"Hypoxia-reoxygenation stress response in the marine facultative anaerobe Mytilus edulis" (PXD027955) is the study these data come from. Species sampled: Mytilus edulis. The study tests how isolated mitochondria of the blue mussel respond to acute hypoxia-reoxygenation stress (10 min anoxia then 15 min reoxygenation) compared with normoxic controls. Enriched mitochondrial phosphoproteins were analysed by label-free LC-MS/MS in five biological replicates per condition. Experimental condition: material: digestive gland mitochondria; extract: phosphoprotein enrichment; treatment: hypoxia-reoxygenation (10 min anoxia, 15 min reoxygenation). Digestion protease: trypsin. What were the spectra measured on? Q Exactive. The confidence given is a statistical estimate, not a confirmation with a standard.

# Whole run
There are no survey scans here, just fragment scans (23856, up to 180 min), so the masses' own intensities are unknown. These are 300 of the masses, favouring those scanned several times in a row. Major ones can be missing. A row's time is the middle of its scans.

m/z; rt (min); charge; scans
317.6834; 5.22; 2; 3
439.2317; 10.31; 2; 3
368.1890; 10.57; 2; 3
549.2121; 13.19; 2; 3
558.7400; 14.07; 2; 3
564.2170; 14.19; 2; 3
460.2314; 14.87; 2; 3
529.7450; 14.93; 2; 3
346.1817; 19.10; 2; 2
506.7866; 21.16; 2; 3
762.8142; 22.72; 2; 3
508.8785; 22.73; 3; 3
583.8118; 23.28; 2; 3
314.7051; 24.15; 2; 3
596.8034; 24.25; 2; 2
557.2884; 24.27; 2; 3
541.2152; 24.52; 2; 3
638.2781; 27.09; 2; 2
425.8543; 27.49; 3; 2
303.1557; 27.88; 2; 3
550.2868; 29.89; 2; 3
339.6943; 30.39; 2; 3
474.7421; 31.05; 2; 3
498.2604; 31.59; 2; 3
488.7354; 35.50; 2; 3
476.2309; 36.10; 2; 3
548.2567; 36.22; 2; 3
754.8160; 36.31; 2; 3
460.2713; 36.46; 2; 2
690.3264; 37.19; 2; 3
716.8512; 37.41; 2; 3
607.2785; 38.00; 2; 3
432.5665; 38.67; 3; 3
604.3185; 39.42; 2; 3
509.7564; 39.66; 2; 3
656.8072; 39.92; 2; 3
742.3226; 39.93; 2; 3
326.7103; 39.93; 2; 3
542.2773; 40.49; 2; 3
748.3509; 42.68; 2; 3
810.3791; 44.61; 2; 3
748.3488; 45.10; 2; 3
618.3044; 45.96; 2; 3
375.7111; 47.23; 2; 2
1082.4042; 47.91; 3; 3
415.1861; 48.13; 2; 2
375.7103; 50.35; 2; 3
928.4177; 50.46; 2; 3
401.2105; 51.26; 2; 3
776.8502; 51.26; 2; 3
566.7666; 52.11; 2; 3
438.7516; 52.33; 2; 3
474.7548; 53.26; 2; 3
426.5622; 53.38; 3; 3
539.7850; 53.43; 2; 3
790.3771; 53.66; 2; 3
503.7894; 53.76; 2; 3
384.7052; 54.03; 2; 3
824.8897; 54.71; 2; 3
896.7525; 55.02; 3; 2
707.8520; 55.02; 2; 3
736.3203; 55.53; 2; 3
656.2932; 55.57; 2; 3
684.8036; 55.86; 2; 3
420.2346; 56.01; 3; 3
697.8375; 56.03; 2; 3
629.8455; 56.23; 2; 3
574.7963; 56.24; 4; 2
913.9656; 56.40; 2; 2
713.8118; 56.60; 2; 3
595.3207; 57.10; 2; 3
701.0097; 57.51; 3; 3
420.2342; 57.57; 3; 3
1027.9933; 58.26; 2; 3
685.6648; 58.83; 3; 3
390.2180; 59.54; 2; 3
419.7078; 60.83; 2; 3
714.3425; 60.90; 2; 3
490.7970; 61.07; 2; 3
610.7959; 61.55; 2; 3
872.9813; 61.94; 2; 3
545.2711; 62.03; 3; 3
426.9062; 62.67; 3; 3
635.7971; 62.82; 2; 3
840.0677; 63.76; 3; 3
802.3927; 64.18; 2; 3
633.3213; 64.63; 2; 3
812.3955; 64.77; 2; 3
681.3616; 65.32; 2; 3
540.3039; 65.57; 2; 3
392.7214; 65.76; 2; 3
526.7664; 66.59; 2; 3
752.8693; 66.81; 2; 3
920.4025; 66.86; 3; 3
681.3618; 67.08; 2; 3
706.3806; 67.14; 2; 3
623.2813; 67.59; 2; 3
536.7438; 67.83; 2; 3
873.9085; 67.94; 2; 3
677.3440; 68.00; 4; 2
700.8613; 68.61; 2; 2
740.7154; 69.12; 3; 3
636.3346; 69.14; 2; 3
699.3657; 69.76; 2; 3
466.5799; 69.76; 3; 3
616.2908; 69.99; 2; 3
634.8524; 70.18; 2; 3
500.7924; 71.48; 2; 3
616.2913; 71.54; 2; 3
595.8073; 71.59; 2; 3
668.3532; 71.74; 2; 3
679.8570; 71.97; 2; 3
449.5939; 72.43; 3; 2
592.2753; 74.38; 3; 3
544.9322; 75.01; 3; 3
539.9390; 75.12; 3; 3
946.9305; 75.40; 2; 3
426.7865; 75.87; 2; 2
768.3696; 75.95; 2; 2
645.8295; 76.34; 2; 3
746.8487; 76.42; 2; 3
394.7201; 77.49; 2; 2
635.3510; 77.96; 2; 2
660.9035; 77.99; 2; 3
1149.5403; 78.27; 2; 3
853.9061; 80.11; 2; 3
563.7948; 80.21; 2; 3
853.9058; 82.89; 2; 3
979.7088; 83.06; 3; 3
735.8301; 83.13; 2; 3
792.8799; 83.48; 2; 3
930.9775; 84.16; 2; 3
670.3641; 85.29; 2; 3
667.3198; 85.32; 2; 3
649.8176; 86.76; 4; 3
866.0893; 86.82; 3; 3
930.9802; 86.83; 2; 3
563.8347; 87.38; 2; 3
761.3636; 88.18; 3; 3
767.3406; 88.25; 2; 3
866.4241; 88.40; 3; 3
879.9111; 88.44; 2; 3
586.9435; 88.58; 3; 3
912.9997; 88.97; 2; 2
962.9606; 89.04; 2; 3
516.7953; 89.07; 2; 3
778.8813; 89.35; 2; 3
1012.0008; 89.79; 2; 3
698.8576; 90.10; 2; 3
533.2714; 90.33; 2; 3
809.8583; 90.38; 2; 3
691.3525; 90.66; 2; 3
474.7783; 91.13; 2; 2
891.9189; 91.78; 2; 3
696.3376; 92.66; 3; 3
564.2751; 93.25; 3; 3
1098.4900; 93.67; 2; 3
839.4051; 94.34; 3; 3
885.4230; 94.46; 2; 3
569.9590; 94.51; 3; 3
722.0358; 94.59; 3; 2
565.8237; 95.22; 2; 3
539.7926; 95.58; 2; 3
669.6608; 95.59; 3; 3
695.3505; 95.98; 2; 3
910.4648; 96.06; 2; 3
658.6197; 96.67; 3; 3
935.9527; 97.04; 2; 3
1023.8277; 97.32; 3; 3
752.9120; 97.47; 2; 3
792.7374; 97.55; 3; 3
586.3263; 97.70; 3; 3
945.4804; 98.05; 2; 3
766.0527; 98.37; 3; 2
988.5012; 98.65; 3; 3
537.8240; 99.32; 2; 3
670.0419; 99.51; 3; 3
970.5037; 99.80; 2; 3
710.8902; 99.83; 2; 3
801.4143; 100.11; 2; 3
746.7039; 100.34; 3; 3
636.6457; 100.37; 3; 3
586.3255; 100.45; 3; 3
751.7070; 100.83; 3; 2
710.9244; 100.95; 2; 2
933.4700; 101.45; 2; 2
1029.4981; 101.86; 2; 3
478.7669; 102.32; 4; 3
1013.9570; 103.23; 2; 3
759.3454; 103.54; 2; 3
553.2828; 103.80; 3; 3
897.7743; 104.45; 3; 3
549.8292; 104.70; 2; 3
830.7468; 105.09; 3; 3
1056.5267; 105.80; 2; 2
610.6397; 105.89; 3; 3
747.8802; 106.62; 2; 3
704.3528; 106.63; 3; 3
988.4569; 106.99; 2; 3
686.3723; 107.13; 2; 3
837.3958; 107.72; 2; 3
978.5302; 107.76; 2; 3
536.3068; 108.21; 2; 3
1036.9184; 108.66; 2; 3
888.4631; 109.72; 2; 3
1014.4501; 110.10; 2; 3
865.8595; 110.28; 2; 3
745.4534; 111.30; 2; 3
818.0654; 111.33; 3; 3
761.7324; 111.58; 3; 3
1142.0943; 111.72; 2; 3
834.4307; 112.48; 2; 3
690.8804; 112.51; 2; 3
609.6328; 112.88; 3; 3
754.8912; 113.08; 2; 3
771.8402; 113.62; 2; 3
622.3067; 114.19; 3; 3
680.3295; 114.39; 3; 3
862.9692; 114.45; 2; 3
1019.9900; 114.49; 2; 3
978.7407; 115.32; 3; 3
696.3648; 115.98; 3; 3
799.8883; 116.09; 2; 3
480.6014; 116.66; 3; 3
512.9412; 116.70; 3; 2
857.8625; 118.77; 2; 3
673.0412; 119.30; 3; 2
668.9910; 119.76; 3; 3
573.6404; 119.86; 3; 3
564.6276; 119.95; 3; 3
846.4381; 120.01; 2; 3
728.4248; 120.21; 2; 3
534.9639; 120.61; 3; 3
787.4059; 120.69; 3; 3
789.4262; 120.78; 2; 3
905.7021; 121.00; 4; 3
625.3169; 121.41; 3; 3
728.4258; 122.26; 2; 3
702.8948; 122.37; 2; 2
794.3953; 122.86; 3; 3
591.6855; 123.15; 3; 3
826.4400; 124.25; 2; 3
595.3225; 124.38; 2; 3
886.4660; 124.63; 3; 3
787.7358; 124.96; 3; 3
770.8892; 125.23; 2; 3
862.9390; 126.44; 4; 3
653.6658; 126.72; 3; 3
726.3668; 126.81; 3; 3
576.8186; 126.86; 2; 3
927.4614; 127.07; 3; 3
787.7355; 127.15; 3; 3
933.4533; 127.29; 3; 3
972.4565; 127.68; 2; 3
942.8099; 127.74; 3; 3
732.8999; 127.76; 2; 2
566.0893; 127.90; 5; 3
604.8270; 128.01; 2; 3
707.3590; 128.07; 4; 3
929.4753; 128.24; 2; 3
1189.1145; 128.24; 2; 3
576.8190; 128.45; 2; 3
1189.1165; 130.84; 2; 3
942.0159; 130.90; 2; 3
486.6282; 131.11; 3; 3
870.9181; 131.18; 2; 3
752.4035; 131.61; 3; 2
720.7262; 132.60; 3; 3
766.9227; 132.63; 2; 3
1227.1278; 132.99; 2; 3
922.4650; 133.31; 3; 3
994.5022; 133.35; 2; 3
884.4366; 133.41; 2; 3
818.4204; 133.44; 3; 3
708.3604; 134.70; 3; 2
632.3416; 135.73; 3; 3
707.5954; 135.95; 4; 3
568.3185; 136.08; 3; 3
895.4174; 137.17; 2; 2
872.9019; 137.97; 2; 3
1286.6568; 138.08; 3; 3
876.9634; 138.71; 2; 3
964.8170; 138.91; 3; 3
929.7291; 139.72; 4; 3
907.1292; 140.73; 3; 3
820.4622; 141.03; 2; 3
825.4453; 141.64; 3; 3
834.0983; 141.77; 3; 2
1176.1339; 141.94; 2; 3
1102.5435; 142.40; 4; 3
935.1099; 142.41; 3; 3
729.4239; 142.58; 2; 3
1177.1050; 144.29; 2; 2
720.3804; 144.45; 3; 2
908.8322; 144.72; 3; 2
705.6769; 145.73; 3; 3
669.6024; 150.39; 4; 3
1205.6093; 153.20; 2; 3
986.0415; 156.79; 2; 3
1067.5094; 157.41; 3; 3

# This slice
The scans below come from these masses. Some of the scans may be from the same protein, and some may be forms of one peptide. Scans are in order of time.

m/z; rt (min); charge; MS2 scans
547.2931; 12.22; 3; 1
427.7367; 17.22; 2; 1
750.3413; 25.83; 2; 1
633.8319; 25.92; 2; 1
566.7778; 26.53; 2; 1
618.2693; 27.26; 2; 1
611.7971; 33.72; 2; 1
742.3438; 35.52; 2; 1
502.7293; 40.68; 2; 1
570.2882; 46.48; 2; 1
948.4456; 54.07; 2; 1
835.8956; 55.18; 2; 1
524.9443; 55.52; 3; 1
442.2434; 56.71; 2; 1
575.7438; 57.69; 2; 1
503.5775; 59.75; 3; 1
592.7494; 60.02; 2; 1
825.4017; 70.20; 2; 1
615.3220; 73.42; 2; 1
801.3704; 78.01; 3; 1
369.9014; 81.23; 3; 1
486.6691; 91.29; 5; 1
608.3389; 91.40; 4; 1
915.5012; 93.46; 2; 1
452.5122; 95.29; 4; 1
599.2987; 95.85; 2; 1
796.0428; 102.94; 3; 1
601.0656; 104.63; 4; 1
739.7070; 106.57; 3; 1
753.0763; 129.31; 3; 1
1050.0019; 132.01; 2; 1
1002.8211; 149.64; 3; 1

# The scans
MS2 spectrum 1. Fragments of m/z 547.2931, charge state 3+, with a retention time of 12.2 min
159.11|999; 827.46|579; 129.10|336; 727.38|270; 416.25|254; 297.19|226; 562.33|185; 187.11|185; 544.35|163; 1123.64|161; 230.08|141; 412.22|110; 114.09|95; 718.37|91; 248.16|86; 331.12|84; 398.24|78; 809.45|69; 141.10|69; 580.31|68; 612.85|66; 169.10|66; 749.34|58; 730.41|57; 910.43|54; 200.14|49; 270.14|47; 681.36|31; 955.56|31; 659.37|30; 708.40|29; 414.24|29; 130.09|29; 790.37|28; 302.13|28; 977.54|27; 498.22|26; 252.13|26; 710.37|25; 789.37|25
Rank 1: SVDNTPAKPADKPATK - 99%
Source protein: LRRC16 (MEDL_34273, A0A8S3SGV3)
Matched peaks: {"y1-H2O+": 129.10, "y1-NH3+": 130.09, "a2+": 159.11, "b2-H2O+": 169.10, "b2+": 187.11, "internal AK": 200.14, "internal DN": 230.08, "y2+": 248.16, "internal TPA-H2O": 252.13, "internal TPA": 270.14, "internal PAK": 297.19, "b3+": 302.13, "internal DNT": 331.12, "y4-H2O+": 398.24, "internal KPAD": 412.22, "y8++": 414.24, "y4+": 416.25, "y5+": 544.35, "y11++": 562.33, "internal PAKPAD": 580.31, "y12++": 612.85, "y6+": 659.37, "y14-H2O++": 718.37, "y14++": 727.38, "y7+": 730.41, "y8-H2O+": 809.45, "y8+": 827.46, "y9+": 955.56, "y11+": 1123.64}

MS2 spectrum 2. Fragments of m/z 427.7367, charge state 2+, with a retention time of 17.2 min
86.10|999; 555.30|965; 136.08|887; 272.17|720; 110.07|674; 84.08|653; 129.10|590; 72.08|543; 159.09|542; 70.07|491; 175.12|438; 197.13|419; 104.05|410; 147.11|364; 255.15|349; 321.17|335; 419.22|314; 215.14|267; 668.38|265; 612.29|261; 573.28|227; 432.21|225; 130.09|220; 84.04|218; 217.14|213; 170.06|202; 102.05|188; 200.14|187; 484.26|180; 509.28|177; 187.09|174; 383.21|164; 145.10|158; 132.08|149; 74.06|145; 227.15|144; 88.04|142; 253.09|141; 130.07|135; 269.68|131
Rank 1: WIATHAR - 99%
Source protein: Protein odr-4 homolog (MEDL_40987, A0A8S3TBL0)
Matched peaks: {"immonium T": 74.06, "immonium L/I": 86.10, "immonium H": 110.07, "immonium W": 159.09, "y1+": 175.12, "a2+": 272.17, "y3+": 383.21, "prec-NH3++": 419.22, "y4+": 484.26, "y5+": 555.30, "y6+": 668.38}

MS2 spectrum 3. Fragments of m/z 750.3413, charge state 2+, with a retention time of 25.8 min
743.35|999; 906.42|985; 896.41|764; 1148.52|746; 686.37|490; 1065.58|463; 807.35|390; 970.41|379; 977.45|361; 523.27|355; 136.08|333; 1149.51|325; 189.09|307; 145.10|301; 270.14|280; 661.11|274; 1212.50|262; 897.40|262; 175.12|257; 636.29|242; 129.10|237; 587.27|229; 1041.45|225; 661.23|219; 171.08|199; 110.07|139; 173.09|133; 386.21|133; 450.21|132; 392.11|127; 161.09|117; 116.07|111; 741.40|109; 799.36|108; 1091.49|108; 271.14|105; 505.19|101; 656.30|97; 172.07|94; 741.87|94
Rank 1: STVGNAYGYHQM[+15.9949]R - 99%
Source protein: Uncharacterized protein (MEDL_22038, A0A8S3RGU2)
Matched peaks: {"immonium H": 110.07, "immonium Y": 136.08, "a2+": 161.09, "b2-H2O+": 171.08, "y1+": 175.12, "b2+": 189.09, "b3-H2O+": 270.14, "internal VGN": 271.14, "y3-CH4SO+": 386.21, "y3+": 450.21, "y4-CH4SO+": 523.27, "y4+": 587.27, "y11++": 656.30, "y6-CH4SO+": 743.35, "y6+": 807.35, "y7-CH4SO+": 906.42, "y7+": 970.41, "y8-CH4SO+": 977.45, "y8+": 1041.45, "y10-CH4SO+": 1148.52, "y10+": 1212.50}

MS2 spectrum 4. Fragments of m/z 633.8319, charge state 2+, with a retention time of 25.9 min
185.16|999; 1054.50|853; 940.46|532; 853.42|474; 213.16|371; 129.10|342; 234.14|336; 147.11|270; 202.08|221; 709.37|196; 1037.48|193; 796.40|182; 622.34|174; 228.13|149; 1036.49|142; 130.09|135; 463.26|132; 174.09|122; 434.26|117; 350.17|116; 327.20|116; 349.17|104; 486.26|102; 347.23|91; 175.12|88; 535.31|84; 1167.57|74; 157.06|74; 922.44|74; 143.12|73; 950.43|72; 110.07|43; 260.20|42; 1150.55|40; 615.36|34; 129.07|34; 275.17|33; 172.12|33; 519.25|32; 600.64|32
Rank 1: VLNSGSSSTSSLK - 99%
Source protein: ARHGEF12 (MEDL_16250, A0A8S3R9B0)
Matched peaks: {"y1-H2O+": 129.10, "y1-NH3+": 130.09, "y1+": 147.11, "internal NS-CO": 174.09, "a2+": 185.16, "internal NS": 202.08, "b2+": 213.16, "internal LN": 228.13, "y2+": 260.20, "b3+": 327.20, "y3+": 347.23, "y4+": 434.26, "y5+": 535.31, "y6+": 622.34, "y7+": 709.37, "y8+": 796.40, "y9+": 853.42, "y10-H2O+": 922.44, "y10+": 940.46, "y11-H2O+": 1036.49, "y11-NH3+": 1037.48, "y11+": 1054.50, "y12-NH3+": 1150.55}

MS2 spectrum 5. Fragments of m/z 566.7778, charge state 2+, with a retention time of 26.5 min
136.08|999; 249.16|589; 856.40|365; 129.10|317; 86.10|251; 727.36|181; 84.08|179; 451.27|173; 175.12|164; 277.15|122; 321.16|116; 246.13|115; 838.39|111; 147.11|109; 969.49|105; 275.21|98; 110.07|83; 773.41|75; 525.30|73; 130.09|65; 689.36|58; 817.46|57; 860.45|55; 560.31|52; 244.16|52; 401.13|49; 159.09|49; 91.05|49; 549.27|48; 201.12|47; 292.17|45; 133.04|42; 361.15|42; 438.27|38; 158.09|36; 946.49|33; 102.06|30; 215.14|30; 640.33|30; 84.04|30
Rank 1: YLESDSYKK - 99%
Source protein: Small ribosomal subunit protein mS40 (MEDL_67571, A0A8S3VE35)
Matched peaks: {"immonium E-H2O": 84.04, "immonium K-NH3": 84.08, "immonium L/I": 86.10, "immonium E": 102.06, "y1-H2O+": 129.10, "y1-NH3+": 130.09, "immonium Y": 136.08, "y1+": 147.11, "a2+": 249.16, "y2+": 275.21, "b2+": 277.15, "internal YK": 292.17, "y3+": 438.27, "y4+": 525.30, "y5+": 640.33, "y6+": 727.36, "y7-H2O+": 838.39, "y7+": 856.40, "y8+": 969.49}

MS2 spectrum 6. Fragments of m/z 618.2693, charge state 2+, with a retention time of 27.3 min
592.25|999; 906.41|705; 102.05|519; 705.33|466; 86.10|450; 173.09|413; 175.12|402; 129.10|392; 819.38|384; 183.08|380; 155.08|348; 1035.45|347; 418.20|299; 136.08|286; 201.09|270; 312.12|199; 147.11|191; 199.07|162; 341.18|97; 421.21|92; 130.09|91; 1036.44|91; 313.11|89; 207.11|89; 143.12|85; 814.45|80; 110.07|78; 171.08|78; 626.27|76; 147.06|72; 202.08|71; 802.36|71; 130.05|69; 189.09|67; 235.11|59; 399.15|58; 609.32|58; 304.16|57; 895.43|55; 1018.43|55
Rank 1: EAESNLC[+71.0371]NER - 90%
Source protein: Uncharacterized protein (MEDL_22038, A0A8S3RGU2)
Matched peaks: {"immonium L/I": 86.10, "a1+": 102.05, "a2+": 173.09, "y1+": 175.12, "b2-H2O+": 183.08, "b2+": 201.09, "internal SN": 202.08, "y2+": 304.16, "b3-H2O+": 312.12, "b4-H2O+": 399.15, "y3+": 418.20, "y4+": 592.25, "b6-H2O+": 626.27, "y5+": 705.33, "y6-NH3+": 802.36, "y6+": 819.38, "y7+": 906.41, "y8-NH3+": 1018.43, "y8+": 1035.45}

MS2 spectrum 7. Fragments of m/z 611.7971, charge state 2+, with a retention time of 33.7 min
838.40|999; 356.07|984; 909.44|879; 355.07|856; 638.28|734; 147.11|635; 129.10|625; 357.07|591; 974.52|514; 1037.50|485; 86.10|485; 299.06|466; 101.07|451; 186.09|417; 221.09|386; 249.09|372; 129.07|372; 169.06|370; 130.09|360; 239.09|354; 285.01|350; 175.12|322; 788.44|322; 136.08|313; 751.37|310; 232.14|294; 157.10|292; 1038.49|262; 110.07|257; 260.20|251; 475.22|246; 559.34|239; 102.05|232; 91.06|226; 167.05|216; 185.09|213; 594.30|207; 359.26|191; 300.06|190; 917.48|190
Rank 1: M[+15.9949]TGETQAEVLK - 90%
Source protein: LRRC16 (MEDL_34273, A0A8S3SGV3)
Matched peaks: {"immonium L/I": 86.10, "immonium Q": 101.07, "immonium E": 102.05, "y1-H2O+": 129.10, "y1-NH3+": 130.09, "y1+": 147.11, "b2-CH4SO+": 185.09, "a2+": 221.09, "b2+": 249.09, "y2+": 260.20, "y3+": 359.26, "y5+": 559.34, "y7+": 788.44, "y8+": 917.48, "y9+": 974.52}

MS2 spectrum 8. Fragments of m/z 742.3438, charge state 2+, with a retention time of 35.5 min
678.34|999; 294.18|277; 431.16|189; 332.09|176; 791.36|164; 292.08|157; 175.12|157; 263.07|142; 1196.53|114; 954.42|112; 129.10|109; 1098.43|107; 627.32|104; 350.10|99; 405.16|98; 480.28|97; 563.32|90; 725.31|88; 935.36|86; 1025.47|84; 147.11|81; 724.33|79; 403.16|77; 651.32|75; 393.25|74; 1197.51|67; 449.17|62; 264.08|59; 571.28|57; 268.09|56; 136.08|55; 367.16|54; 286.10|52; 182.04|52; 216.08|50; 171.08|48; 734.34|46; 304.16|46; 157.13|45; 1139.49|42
Against scan 3, this peptide measures about 16.00 Da lighter. Shared peaks include scan 3's y1+. Moved by the same mass: scan 3's y4+ to 571.28, y6+ to 791.36, y7+ to 954.42, y8+ to 1025.47, y10+ to 1196.53.
Rank 1: STVGNAYGYHQMR - 99%
Source protein: Uncharacterized protein (MEDL_22038, A0A8S3RGU2)
Matched peaks: {"immonium Y": 136.08, "b2-H2O+": 171.08, "y1+": 175.12, "y4+": 571.28, "y5+": 734.34, "y6+": 791.36, "y7+": 954.42, "y8+": 1025.47, "y9+": 1139.49, "y10+": 1196.53}

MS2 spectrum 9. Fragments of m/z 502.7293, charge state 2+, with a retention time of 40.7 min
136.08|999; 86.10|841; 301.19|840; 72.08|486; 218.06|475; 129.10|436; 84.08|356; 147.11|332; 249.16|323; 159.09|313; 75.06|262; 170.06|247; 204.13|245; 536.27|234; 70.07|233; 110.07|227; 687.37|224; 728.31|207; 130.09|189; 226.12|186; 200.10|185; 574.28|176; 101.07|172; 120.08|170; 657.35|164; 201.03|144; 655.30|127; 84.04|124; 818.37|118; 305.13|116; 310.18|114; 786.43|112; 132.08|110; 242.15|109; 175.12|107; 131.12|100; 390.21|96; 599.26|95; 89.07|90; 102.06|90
Against scan 5, the neutral mass is about 128.10 Da lighter. The peaks in common include that scan's y1+. Shifted by that mass: that scan's y3+ to 310.18 (y2+ here), y6+ to 599.26 (y5+ here), y7+ to 728.31 (y6+ here).
Rank 1: YLESDSYK - 90%
Source protein: Small ribosomal subunit protein mS40 (MEDL_67571, A0A8S3VE35)
Matched peaks: {"immonium E-H2O": 84.04, "immonium K-NH3": 84.08, "immonium L/I": 86.10, "immonium E": 102.06, "y1-H2O+": 129.10, "y1-NH3+": 130.09, "immonium Y": 136.08, "y1+": 147.11, "a2+": 249.16, "y2+": 310.18, "y5+": 599.26, "y6+": 728.31}

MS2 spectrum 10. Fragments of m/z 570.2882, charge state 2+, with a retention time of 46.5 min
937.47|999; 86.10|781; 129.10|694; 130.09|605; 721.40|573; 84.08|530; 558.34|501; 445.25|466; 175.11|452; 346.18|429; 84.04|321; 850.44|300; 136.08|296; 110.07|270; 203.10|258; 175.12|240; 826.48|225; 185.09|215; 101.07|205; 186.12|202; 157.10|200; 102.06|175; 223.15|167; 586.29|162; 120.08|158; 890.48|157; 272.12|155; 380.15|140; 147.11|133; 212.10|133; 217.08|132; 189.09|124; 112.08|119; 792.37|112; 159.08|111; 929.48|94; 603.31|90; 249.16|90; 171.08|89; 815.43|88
Rank 1: TTSEYLVGNR - 99%
Source protein: TTF-type domain-containing protein (MEDL_40582, A0A8S3T841)
Matched peaks: {"immonium E-H2O": 84.04, "immonium L/I": 86.10, "immonium E": 102.06, "internal VG-CO": 129.10, "immonium Y": 136.08, "internal VG": 157.10, "internal TS-H2O": 171.08, "a2+": 175.11, "y1+": 175.12, "b2-H2O+": 185.09, "internal TS": 189.09, "b2+": 203.10, "internal SE": 217.08, "b3-H2O+": 272.12, "y3+": 346.18, "internal SEY": 380.15, "y4+": 445.25, "y5+": 558.34, "y6+": 721.40, "y7+": 850.44, "y8+": 937.47}

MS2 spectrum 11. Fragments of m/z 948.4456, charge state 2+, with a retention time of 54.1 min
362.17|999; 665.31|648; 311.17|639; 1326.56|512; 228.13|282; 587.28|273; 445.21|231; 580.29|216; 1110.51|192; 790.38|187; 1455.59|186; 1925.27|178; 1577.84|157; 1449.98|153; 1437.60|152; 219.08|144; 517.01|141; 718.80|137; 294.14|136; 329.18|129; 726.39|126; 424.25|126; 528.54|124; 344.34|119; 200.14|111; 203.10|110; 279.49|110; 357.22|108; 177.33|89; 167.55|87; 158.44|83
Rank 1: NLTIQSEDNDSVSSGTTK - 90%
Source protein: ARHGEF12 (MEDL_16250, A0A8S3R9B0)
Matched peaks: {"a2+": 200.14, "b2+": 228.13, "b3-H2O+": 311.17, "b3+": 329.18, "b4-H2O+": 424.25, "y6+": 580.29, "y14-H2O++": 718.80, "y11+": 1110.51, "y13+": 1326.56, "y14-NH3+": 1437.60}

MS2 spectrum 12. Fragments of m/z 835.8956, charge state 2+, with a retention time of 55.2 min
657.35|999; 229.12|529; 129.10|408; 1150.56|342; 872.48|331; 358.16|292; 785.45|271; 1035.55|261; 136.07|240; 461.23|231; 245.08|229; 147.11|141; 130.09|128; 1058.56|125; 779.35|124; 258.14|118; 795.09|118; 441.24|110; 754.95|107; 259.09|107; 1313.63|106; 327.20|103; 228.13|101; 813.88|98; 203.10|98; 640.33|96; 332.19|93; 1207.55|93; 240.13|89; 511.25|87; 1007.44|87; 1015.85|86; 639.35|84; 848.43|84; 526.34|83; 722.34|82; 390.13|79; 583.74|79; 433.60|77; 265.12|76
Rank 1: IDEYDYSKPVEGQK - 99%
Source protein: Succinate dehydrogenase [ubiquinone] flavoprotein subunit, mitochondrial (MEDL_41764, A0A8S3TEG9)
Matched peaks: {"y1-H2O+": 129.10, "y1-NH3+": 130.09, "immonium Y": 136.07, "y1+": 147.11, "b2+": 229.12, "internal DE": 245.08, "y2-NH3+": 258.14, "y3+": 332.19, "b3+": 358.16, "y4+": 461.23, "internal PVEGQ": 511.25, "y6-H2O+": 639.35, "y6-NH3+": 640.33, "y6+": 657.35, "y13++": 779.35, "y7+": 785.45, "y8+": 872.48, "y9+": 1035.55, "y10+": 1150.56, "y11+": 1313.63}

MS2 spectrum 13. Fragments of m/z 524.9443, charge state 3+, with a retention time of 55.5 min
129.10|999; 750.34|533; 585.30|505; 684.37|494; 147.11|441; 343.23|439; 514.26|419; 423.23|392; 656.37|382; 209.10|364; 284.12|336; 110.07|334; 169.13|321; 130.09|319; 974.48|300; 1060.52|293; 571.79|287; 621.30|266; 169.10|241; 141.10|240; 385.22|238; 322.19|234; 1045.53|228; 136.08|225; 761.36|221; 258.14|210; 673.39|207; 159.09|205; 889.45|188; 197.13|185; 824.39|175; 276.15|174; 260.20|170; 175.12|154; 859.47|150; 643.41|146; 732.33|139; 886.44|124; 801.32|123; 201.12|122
Rank 1: RLDEAVKENLEEK - 99%
Source protein: ARHGEF12 (MEDL_16250, A0A8S3R9B0)
Matched peaks: {"y1-H2O+": 129.10, "y1-NH3+": 130.09, "y1+": 147.11, "y2-H2O+": 258.14, "y2+": 276.15, "b3+": 385.22, "b4+": 514.26, "b5+": 585.30, "a6+": 656.37, "b6+": 684.37, "y6+": 761.36, "y7+": 889.45}

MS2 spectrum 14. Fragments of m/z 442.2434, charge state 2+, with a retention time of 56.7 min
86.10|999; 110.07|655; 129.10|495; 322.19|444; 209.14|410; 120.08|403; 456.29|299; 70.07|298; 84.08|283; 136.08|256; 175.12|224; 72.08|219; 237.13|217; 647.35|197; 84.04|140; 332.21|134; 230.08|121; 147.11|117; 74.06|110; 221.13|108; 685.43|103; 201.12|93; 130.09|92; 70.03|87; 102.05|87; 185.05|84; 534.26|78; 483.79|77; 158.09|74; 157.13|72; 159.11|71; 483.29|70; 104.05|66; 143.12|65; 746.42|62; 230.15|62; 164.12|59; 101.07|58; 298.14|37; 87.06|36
Rank 1: HVLPDFR - 99%
Source protein: TIR domain-containing protein (MEDL_37681, A0A8S3SU47)
Matched peaks: {"immonium P": 70.07, "immonium V": 72.08, "immonium L/I": 86.10, "immonium H": 110.07, "immonium F": 120.08, "y1-NH3+": 158.09, "y1+": 175.12, "a2+": 209.14, "b2+": 237.13, "y2+": 322.19, "b3-H2O+": 332.21, "y4+": 534.26, "y5+": 647.35, "y6+": 746.42}

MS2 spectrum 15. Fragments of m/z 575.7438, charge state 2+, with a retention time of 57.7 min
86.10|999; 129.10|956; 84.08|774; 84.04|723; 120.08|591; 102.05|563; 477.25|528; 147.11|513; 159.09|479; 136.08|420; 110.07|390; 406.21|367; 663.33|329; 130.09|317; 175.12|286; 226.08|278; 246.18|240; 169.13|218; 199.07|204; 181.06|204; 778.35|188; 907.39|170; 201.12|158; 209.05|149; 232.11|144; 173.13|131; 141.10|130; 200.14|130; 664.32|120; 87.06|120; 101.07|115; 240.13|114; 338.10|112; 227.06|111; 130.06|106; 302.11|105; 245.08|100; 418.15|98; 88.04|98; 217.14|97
Rank 1: ENEDWAC[+57.0215]VK - 99%
Source protein: Uncharacterized protein (MEDL_22469, A0A8S3RTR0)
Matched peaks: {"immonium E-H2O": 84.04, "immonium K-NH3": 84.08, "immonium N": 87.06, "immonium D": 88.04, "a1+": 102.05, "y1-H2O+": 129.10, "y1-NH3+": 130.09, "y1+": 147.11, "immonium W": 159.09, "b2-H2O+": 226.08, "b2-NH3+": 227.06, "y2+": 246.18, "y3+": 406.21, "internal WAC[+57.0215]": 418.15, "y4+": 477.25, "y5+": 663.33, "y6+": 778.35, "y7+": 907.39}

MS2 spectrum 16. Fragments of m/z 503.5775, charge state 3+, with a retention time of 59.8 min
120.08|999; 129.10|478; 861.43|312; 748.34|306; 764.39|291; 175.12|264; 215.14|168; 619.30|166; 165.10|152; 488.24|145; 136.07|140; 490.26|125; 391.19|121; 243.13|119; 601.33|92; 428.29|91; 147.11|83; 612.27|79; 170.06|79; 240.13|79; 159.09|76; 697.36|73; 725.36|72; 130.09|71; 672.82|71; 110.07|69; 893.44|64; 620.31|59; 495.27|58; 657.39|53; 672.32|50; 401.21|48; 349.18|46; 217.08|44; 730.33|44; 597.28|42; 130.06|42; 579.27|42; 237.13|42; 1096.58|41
Rank 1: FQDEKLEEVTDR - 99%
Source protein: Protein odr-4 homolog (MEDL_40987, A0A8S3TBL0)
Matched peaks: {"immonium F": 120.08, "y1+": 175.12, "internal LE-CO": 215.14, "internal TD": 217.08, "internal LE": 243.13, "y3+": 391.19, "y4+": 490.26, "y8++": 495.27, "y5+": 619.30, "y11-H2O++": 672.32, "y11-NH3++": 672.82, "y6-H2O+": 730.33, "y6+": 748.34, "y7+": 861.43}

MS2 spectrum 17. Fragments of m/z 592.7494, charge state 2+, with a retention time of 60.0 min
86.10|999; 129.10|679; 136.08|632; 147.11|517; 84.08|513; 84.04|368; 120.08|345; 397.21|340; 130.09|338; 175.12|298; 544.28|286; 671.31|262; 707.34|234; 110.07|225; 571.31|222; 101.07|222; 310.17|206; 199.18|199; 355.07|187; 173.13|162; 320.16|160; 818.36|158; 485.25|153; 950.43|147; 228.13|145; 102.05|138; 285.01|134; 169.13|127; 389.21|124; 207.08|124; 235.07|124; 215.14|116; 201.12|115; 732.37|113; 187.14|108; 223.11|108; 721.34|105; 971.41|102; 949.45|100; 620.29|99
Rank 1: M[+15.9949]SDQYFSYK - 99%
Source protein: HSac2 domain-containing protein (MEDL_62383, A0A8S3V2Y4)
Matched peaks: {"immonium Q-NH3": 84.04, "immonium K-NH3": 84.08, "immonium Q": 101.07, "immonium F": 120.08, "y1-H2O+": 129.10, "y1-NH3+": 130.09, "immonium Y": 136.08, "y1+": 147.11, "a2+": 207.08, "b2+": 235.07, "y2+": 310.17, "y3+": 397.21, "y4+": 544.28, "y5+": 707.34, "y6-NH3+": 818.36, "y7+": 950.43}

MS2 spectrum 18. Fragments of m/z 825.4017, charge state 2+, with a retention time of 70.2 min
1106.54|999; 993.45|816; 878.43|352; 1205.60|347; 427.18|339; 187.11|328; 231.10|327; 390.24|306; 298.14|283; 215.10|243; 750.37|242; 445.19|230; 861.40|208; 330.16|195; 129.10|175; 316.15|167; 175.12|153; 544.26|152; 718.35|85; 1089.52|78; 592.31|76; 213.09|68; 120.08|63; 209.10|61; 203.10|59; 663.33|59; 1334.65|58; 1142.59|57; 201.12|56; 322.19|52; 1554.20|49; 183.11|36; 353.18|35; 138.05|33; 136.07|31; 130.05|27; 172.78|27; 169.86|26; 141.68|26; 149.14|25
Rank 1: DVTEVLDQSASDSKR - 99%
Source protein: Protein odr-4 homolog (MEDL_40987, A0A8S3TBL0)
Matched peaks: {"y1+": 175.12, "internal VT-H2O": 183.11, "a2+": 187.11, "internal VT": 201.12, "internal TE-CO": 203.10, "internal TE-H2O": 213.09, "b2+": 215.10, "internal TE": 231.10, "b3-H2O+": 298.14, "b3+": 316.15, "internal VTE": 330.16, "y3+": 390.24, "b4-H2O+": 427.18, "b4+": 445.19, "b5+": 544.26, "y5+": 592.31, "y6+": 663.33, "y13++": 718.35, "y7+": 750.37, "y8-NH3+": 861.40, "y8+": 878.43, "y9+": 993.45, "y10-NH3+": 1089.52, "y10+": 1106.54, "y11+": 1205.60, "y12+": 1334.65}

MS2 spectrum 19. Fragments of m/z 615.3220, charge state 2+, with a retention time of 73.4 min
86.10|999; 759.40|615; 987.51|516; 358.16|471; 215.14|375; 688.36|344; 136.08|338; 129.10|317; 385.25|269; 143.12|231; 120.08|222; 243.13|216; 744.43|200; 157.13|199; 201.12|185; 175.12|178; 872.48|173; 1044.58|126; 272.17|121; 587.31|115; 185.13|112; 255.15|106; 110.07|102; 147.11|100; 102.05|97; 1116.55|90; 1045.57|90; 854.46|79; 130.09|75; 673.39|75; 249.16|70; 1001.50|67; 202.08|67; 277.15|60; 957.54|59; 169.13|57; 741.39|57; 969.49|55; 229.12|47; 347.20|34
Rank 1: LEDIATSDLPR - 99%
Source protein: DNA polymerase subunit gamma-1 (MEDL_34650, A0A8S3SMI3)
Matched peaks: {"immonium L/I": 86.10, "immonium E": 102.05, "internal IA-CO": 157.13, "y1+": 175.12, "internal IA": 185.13, "internal DI-CO": 201.12, "a2+": 215.14, "internal DI": 229.12, "b2+": 243.13, "y2-NH3+": 255.15, "y2+": 272.17, "b3+": 358.16, "y3+": 385.25, "y5+": 587.31, "y6+": 688.36, "y7-H2O+": 741.39, "y7+": 759.40, "y8-H2O+": 854.46, "y8+": 872.48, "y9-H2O+": 969.49, "y9+": 987.51, "y10+": 1116.55}

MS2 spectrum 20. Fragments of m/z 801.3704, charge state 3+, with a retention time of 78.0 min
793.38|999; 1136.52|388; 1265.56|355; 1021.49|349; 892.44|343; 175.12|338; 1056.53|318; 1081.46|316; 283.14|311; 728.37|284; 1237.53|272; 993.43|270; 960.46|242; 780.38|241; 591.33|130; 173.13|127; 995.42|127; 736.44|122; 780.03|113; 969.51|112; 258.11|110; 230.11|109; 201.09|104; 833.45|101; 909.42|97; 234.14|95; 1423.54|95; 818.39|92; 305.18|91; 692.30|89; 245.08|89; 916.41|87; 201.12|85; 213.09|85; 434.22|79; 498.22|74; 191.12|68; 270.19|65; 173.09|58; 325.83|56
Rank 1: RLTGYSDVEDELDEM[+15.9949]KAEASK - 99%
Source protein: Major facilitator superfamily (MFS) profile domain-containing protein (MEDL_19721, A0A8S3REW9)
Matched peaks: {"y2+": 234.14, "b2+": 270.19, "y3+": 305.18, "y4+": 434.22, "b5+": 591.33, "y7+": 780.38, "b7+": 793.38, "b8+": 892.44, "y8+": 909.42, "y9-CH4SO+": 960.46, "b9+": 1021.49, "b10+": 1136.52, "b11+": 1265.56}

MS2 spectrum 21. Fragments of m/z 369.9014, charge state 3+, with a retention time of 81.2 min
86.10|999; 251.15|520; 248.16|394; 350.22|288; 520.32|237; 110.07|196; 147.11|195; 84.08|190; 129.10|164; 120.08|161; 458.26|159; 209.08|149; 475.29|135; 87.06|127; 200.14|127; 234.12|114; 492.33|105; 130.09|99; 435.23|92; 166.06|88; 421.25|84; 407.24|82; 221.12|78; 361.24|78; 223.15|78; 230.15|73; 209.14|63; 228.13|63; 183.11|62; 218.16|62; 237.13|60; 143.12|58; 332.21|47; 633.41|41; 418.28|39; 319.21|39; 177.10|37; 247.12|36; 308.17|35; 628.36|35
Rank 1: LHVLGLNITK - 99%
Source protein: E1.1.1.30 (MEDL_7977, A0A8S3QE46)
Matched peaks: {"immonium K-NH3": 84.08, "immonium L/I": 86.10, "immonium N": 87.06, "immonium H": 110.07, "y1-H2O+": 129.10, "y1-NH3+": 130.09, "y1+": 147.11, "internal LN-CO": 200.14, "internal HV-CO": 209.14, "a2+": 223.15, "internal LN": 228.13, "y2-H2O+": 230.15, "internal HV": 237.13, "y2+": 248.16, "b2+": 251.15, "b3-H2O+": 332.21, "b3+": 350.22, "y3+": 361.24, "internal HVLG": 407.24, "y4-NH3+": 458.26, "y4+": 475.29, "a5+": 492.33, "b5+": 520.32, "y6-NH3+": 628.36, "b6+": 633.41}

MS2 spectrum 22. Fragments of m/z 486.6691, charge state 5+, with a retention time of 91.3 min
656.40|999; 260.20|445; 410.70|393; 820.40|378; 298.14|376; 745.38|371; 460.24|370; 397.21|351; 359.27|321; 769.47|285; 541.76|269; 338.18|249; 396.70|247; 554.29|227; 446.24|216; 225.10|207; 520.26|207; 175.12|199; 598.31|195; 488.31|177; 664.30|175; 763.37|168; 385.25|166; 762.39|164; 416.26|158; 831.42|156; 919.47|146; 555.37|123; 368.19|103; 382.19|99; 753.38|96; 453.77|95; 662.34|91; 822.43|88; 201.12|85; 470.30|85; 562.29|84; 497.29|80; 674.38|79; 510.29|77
Rank 1: GVGPEKDHVYLQLSHLPAEVLK - 99%
Source protein: Succinate dehydrogenase [ubiquinone] flavoprotein subunit, mitochondrial (MEDL_41764, A0A8S3TEG9)
Matched peaks: {"internal LS": 201.12, "internal SH": 225.10, "y2+": 260.20, "internal PAE": 298.14, "internal LSH": 338.18, "y3+": 359.27, "internal PAEV": 397.21, "b8++": 410.70, "y8++": 453.77, "b9++": 460.24, "y4-H2O+": 470.30, "y4+": 488.31, "y9++": 497.29, "internal PAEVL": 510.29, "b10++": 541.76, "b15+++": 554.29, "b11++": 598.31, "y6+": 656.40, "b12++": 662.34, "b14-H2O++": 753.38, "b14++": 762.39, "y7+": 769.47, "b8+": 820.40, "b9+": 919.47}

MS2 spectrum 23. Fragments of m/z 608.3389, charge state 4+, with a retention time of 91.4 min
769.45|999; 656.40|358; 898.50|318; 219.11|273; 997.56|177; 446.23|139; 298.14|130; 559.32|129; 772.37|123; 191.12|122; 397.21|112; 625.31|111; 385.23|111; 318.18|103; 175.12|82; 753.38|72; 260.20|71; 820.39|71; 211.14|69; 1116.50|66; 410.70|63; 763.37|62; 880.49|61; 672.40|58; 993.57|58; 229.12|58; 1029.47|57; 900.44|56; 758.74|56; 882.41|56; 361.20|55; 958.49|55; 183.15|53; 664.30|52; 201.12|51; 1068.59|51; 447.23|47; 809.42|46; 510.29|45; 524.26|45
Rank 1: GVGPEKDHVYLQLSHLPAEVLK via the M+1 peak - 60%
Source protein: Succinate dehydrogenase [ubiquinone] flavoprotein subunit, mitochondrial (MEDL_41764, A0A8S3TEG9), if the peptide is right
Matched peaks: {"y2+": 260.20, "b8++": 410.70, "y6+": 656.40, "b14-H2O++": 753.38, "b8+": 820.39, "y9+": 993.57}

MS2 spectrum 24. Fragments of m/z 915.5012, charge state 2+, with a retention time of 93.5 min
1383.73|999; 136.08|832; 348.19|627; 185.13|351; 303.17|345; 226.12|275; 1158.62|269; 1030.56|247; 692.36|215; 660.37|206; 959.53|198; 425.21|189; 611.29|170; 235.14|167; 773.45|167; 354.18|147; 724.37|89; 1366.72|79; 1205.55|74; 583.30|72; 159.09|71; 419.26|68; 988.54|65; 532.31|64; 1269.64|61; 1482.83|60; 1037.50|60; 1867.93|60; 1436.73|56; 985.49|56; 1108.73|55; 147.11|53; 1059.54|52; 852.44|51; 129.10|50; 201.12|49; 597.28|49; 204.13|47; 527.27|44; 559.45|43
Rank 1: IAYVPQQAWIQNATVK - 99%
Source protein: ABC-type glutathione-S-conjugate transporter (MEDL_3617, A0A8S3PYI9)
Matched peaks: {"y1-H2O+": 129.10, "immonium Y": 136.08, "y1+": 147.11, "immonium W": 159.09, "b2+": 185.13, "internal TV": 201.12, "internal PQ": 226.12, "b3+": 348.19, "internal PQQ": 354.18, "internal PQQA": 425.21, "y5+": 532.31, "internal PQQAW": 611.29, "y6+": 660.37, "y12++": 692.36, "internal PQQAWI": 724.37, "y7+": 773.45, "y8+": 959.53, "y9+": 1030.56, "y10+": 1158.62, "y11-NH3+": 1269.64, "y12-NH3+": 1366.72, "y12+": 1383.73}

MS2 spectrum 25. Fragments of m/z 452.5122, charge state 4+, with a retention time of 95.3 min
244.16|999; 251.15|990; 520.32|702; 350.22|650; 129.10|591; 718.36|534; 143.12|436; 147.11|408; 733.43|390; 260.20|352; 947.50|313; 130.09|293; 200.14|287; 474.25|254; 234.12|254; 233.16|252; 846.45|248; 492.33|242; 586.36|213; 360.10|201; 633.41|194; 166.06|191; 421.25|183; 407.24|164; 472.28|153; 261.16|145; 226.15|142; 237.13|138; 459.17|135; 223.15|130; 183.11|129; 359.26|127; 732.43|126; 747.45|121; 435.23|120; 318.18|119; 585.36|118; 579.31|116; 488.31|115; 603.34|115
Compared with scan 21, this peptide measures about 699.34 Da heavier. Shared peaks include scan 21's b2+, b3+, b5+, b6+ and y1+. Shifted by that mass: that scan's y2+ to 947.50 (y8+ here).
Rank 1: LHVLGLNITKDDEVLK - 99%
Source protein: E1.1.1.30 (MEDL_7977, A0A8S3QE46)
Matched peaks: {"y1-H2O+": 129.10, "y1-NH3+": 130.09, "y1+": 147.11, "a2+": 223.15, "internal HV": 237.13, "b2+": 251.15, "y2+": 260.20, "b3+": 350.22, "y3+": 359.26, "internal DDE": 360.10, "internal HVLG": 407.24, "internal DDEV": 459.17, "y8++": 474.25, "y4+": 488.31, "a5+": 492.33, "b5+": 520.32, "y10-NH3++": 579.31, "y5+": 603.34, "b6+": 633.41, "y6+": 718.36, "b7+": 747.45, "y7+": 846.45, "y8+": 947.50}

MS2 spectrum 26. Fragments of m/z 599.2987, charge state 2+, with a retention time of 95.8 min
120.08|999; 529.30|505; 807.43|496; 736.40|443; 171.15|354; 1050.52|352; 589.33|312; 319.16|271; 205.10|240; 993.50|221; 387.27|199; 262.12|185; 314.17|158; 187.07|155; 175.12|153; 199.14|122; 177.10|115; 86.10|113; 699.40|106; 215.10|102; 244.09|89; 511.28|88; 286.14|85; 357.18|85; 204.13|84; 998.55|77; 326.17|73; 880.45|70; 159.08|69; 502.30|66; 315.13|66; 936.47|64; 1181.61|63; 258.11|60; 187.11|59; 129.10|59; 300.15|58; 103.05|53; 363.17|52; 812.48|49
Rank 1: FGGEAFSDVLR - 99%
Source protein: E1.1.1.30 (MEDL_7977, A0A8S3QE46)
Matched peaks: {"immonium L/I": 86.10, "immonium F": 120.08, "internal GE-CO": 159.08, "y1+": 175.12, "a2+": 177.10, "internal GE": 187.07, "internal DV-CO": 187.11, "b2+": 205.10, "internal DV": 215.10, "internal GGE": 244.09, "internal GEA": 258.11, "b3+": 262.12, "internal GGEA": 315.13, "y3+": 387.27, "y4+": 502.30, "y5+": 589.33, "y6+": 736.40, "y7+": 807.43, "y8+": 936.47, "y9+": 993.50, "y10+": 1050.52}
Probably mixed in: VVDALGIPIDGK/2 at m/z 598.85, with b2+ 199.14, y2+ 204.13, b3+ 314.17, y3+ 319.16, y5+ 529.30, y7+ 699.40, y8+ 812.48, y10+ 998.55

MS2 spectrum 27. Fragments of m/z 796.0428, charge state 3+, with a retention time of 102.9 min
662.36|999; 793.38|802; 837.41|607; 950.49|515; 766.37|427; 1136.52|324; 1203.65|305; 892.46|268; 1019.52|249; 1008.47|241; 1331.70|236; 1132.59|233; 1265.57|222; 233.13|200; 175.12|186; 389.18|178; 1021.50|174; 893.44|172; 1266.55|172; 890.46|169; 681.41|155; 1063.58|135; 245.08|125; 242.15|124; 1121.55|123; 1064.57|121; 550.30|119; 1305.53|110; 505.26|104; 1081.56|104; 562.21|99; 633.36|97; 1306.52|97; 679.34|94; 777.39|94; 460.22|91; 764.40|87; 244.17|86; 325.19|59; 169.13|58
Compared with scan 20, this peptide measures about 15.98 Da lighter. The peaks in common include that scan's b7+, b8+, b9+, b10+ and b11+. Shifted by that mass: scan 20's y7+ to 764.40, y8+ to 893.44.
Rank 1: RLTGYSDVEDELDEMKAEASK - 99%
Source protein: Major facilitator superfamily (MFS) profile domain-containing protein (MEDL_19721, A0A8S3REW9)
Matched peaks: {"internal EMK": 389.18, "internal EMKA": 460.22, "y5+": 505.26, "y6+": 633.36, "y7+": 764.40, "b7+": 793.38, "b8+": 892.46, "y8+": 893.44, "y9+": 1008.47, "b9+": 1021.50, "y10+": 1121.55, "b10+": 1136.52, "b11+": 1265.57}

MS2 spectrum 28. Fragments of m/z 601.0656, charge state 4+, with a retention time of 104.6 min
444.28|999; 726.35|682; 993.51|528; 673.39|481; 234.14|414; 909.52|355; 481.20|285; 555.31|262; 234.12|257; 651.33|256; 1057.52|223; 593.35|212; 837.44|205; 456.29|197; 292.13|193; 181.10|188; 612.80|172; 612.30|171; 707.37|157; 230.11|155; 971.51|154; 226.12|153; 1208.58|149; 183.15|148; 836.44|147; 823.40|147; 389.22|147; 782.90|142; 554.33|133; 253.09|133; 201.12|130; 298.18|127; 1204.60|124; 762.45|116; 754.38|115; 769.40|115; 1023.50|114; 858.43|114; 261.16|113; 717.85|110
Rank 1: DKGQTSQLIHDIDLYTQPISK via the M+1 peak - 90%
Source protein: Protein odr-4 homolog (MEDL_40987, A0A8S3TBL0)
Matched peaks: {"internal IS": 201.12, "b2-H2O+": 226.12, "internal QT": 230.11, "y2+": 234.14, "internal HD": 253.09, "internal PIS": 298.18, "y4+": 444.28, "internal HDID": 481.20, "y5-H2O+": 554.33, "y5-NH3+": 555.31, "b11++": 612.30, "b11++ 13C": 612.80, "y6+": 673.39, "b13++": 726.35, "b14++": 782.90, "y7+": 836.44, "b8+": 858.43, "b9+": 971.51}

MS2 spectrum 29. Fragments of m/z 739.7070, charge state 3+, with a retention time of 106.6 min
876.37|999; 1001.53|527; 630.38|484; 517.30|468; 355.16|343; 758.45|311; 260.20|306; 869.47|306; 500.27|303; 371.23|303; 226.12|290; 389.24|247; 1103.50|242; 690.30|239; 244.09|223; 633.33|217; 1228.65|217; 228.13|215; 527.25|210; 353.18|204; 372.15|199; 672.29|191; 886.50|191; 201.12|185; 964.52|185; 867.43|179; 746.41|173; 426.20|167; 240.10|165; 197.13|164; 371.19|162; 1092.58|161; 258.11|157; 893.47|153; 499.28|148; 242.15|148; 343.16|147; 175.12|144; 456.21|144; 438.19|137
Rank 1: APQETYADIGGLDQQIQEIK - 99%
Source protein: PSMC1 (MEDL_19007, A0A8S3R9L3)
Matched peaks: {"internal PQ": 226.12, "internal IGG": 228.13, "internal QE-H2O": 240.10, "internal QI": 242.15, "internal DQ": 244.09, "internal QE": 258.11, "y2+": 260.20, "internal DIGG": 343.16, "internal IQE-H2O": 353.18, "internal PQE": 355.16, "internal IQE": 371.19, "internal DQQ": 372.15, "y3+": 389.24, "b4+": 426.20, "internal PQET": 456.21, "y4-H2O+": 499.28, "y4-NH3+": 500.27, "y4+": 517.30, "b5+": 527.25, "y5+": 630.38, "b6-H2O+": 672.29, "y7-NH3+": 869.47, "b8+": 876.37, "y7+": 886.50, "y8+": 1001.53, "b11+": 1103.50, "y11+": 1228.65}

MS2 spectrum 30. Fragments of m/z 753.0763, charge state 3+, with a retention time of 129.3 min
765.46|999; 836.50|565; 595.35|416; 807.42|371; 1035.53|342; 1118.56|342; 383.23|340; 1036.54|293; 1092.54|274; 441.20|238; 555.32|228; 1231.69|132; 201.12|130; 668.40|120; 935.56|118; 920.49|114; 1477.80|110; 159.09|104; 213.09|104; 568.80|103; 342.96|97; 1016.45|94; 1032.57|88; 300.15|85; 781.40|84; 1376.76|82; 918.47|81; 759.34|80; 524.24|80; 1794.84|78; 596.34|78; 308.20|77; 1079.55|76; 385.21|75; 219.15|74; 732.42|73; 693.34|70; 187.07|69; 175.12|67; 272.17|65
Rank 1: ADPPLSSLPDLDTVAPLTHLGK - 90%
Source protein: LRRC16 (MEDL_34273, A0A8S3SGV3)
Matched peaks: {"b2+": 187.07, "internal PPL": 308.20, "y7++": 383.23, "internal PLSS": 385.21, "internal PDLD": 441.20, "y5+": 555.32, "y6+": 668.40, "y7+": 765.46, "b8+": 781.40, "y8+": 836.50, "y9+": 935.56}

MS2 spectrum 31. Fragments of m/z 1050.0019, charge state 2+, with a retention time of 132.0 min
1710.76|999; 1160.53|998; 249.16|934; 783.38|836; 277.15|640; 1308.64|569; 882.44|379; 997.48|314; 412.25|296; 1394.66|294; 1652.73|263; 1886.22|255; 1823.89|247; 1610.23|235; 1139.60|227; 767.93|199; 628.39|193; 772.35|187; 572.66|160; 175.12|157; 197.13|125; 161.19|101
Rank 1: YLIGGSNSFYDVYC[+57.0215]TLAR - 90%
Source protein: E1.1.1.30 (MEDL_7977, A0A8S3QE46)
Matched peaks: {"y1+": 175.12, "a2+": 249.16, "b2+": 277.15, "y6+": 783.38, "y7+": 882.44, "y8+": 997.48, "y9+": 1160.53, "y11+": 1394.66, "y14+": 1652.73}

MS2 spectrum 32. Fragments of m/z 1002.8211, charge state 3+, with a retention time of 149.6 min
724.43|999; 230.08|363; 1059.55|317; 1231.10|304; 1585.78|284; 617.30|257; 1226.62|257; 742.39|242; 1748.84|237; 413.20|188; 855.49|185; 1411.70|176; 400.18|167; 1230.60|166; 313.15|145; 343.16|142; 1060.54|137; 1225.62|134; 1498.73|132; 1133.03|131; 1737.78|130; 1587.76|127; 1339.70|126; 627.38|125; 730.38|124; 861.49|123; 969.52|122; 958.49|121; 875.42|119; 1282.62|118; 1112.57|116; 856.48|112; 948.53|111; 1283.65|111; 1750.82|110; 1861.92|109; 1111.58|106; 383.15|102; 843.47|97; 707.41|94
Rank 1: DNLGFPVTDWLYSSWNYSHPPLLER - 99%
Source protein: CAAX prenyl protease (MEDL_49156, A0A8S3TYI6)
Matched peaks: {"b2+": 230.08, "b3+": 343.16, "b4-NH3+": 383.15, "b4+": 400.18, "internal PVTD": 413.20, "y5+": 627.38, "y6-NH3+": 707.41, "y6+": 724.43, "y7+": 861.49, "y8+": 948.53, "y9+": 1111.58, "y10+": 1225.62, "y20++": 1230.60, "y20++ 13C": 1231.10, "y11+": 1411.70, "y12+": 1498.73, "y13+": 1585.78, "y14+": 1748.84, "y15+": 1861.92}

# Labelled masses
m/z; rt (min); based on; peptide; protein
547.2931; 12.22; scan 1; SVDNTPAKPADKPATK; LRRC16 (A0A8S3SGV3)
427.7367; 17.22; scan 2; WIATHAR; Protein odr-4 homolog (A0A8S3TBL0)
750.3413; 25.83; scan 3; STVGNAYGYHQM[+15.9949]R; Uncharacterized protein (A0A8S3RGU2)
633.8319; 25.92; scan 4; VLNSGSSSTSSLK; ARHGEF12 (A0A8S3R9B0)
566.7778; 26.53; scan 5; YLESDSYKK; Small ribosomal subunit protein mS40 (A0A8S3VE35)
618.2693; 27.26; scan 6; EAESNLC[+71.0371]NER; Uncharacterized protein (A0A8S3RGU2)
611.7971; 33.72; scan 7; M[+15.9949]TGETQAEVLK; LRRC16 (A0A8S3SGV3)
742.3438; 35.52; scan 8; STVGNAYGYHQMR; Uncharacterized protein (A0A8S3RGU2)
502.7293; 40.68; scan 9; YLESDSYK; Small ribosomal subunit protein mS40 (A0A8S3VE35)
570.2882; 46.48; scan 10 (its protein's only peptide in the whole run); TTSEYLVGNR; TTF-type domain-containing protein (A0A8S3T841) (rests on one peptide)
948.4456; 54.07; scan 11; NLTIQSEDNDSVSSGTTK; ARHGEF12 (A0A8S3R9B0)
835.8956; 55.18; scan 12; IDEYDYSKPVEGQK; Succinate dehydrogenase [ubiquinone] flavoprotein subunit, mitochondrial (A0A8S3TEG9)
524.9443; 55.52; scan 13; RLDEAVKENLEEK; ARHGEF12 (A0A8S3R9B0)
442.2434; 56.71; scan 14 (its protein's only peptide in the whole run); HVLPDFR; TIR domain-containing protein (A0A8S3SU47) (rests on one peptide)
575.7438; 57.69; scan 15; ENEDWAC[+57.0215]VK; Uncharacterized protein (A0A8S3RTR0)
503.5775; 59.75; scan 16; FQDEKLEEVTDR; Protein odr-4 homolog (A0A8S3TBL0)
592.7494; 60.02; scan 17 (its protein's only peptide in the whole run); M[+15.9949]SDQYFSYK; HSac2 domain-containing protein (A0A8S3V2Y4) (rests on one peptide)
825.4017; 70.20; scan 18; DVTEVLDQSASDSKR; Protein odr-4 homolog (A0A8S3TBL0)
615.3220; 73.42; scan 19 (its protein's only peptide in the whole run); LEDIATSDLPR; DNA polymerase subunit gamma-1 (A0A8S3SMI3) (rests on one peptide)
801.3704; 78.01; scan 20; RLTGYSDVEDELDEM[+15.9949]KAEASK; Major facilitator superfamily (MFS) profile domain-containing protein (A0A8S3REW9)
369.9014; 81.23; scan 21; LHVLGLNITK; E1.1.1.30 (A0A8S3QE46)
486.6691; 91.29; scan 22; GVGPEKDHVYLQLSHLPAEVLK; Succinate dehydrogenase [ubiquinone] flavoprotein subunit, mitochondrial (A0A8S3TEG9)
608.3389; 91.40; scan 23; GVGPEKDHVYLQLSHLPAEVLK via the M+1 peak (uncertain); Succinate dehydrogenase [ubiquinone] flavoprotein subunit, mitochondrial (A0A8S3TEG9), if the peptide is right
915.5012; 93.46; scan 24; IAYVPQQAWIQNATVK; ABC-type glutathione-S-conjugate transporter (A0A8S3PYI9)
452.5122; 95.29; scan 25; LHVLGLNITKDDEVLK; E1.1.1.30 (A0A8S3QE46)
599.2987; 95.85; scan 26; FGGEAFSDVLR; E1.1.1.30 (A0A8S3QE46)
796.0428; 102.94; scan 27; RLTGYSDVEDELDEMKAEASK; Major facilitator superfamily (MFS) profile domain-containing protein (A0A8S3REW9)
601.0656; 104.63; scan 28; DKGQTSQLIHDIDLYTQPISK via the M+1 peak; Protein odr-4 homolog (A0A8S3TBL0)
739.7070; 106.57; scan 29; APQETYADIGGLDQQIQEIK; PSMC1 (A0A8S3R9L3)
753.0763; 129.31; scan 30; ADPPLSSLPDLDTVAPLTHLGK; LRRC16 (A0A8S3SGV3)
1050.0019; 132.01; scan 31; YLIGGSNSFYDVYC[+57.0215]TLAR; E1.1.1.30 (A0A8S3QE46)
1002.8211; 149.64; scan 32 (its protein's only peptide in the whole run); DNLGFPVTDWLYSSWNYSHPPLLER; CAAX prenyl protease (A0A8S3TYI6) (rests on one peptide)

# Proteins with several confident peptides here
- Scans 1, 7 and 30: 3 peptides of LRRC16 (MEDL_34273, A0A8S3SGV3). These scans cover residues 172-182, 870-885 and 909-930 of its 1363 residues.
- Scans 2, 16, 18 and 28: 4 peptides of Protein odr-4 homolog (MEDL_40987, A0A8S3TBL0). These scans cover residues 82-88, 235-249, 254-274 and 367-378 of its 454 residues.
- Scans 3, 6 and 8: 2 peptides of Uncharacterized protein (MEDL_22038, A0A8S3RGU2). These scans cover residues 354-366 and 397-406 of its 473 residues.
- Scans 4, 11 and 13: 3 peptides of ARHGEF12 (MEDL_16250, A0A8S3R9B0). These scans cover residues 311-328, 802-814 and 1303-1315 of its 1757 residues.
- Scans 5 and 9: 2 peptides of Small ribosomal subunit protein mS40 (MEDL_67571, A0A8S3VE35). These scans cover residues 77-85 of its 189 residues.
- Scans 12 and 22: 2 peptides of Succinate dehydrogenase [ubiquinone] flavoprotein subunit, mitochondrial (MEDL_41764, A0A8S3TEG9). These scans cover residues 359-380 and 604-617 of its 681 residues. Scan 23 may belong here too.
- Scans 21, 25, 26 and 31: 4 peptides of E1.1.1.30 (MEDL_7977, A0A8S3QE46). These scans cover residues 65-80, 171-181 and 277-294 of its 317 residues.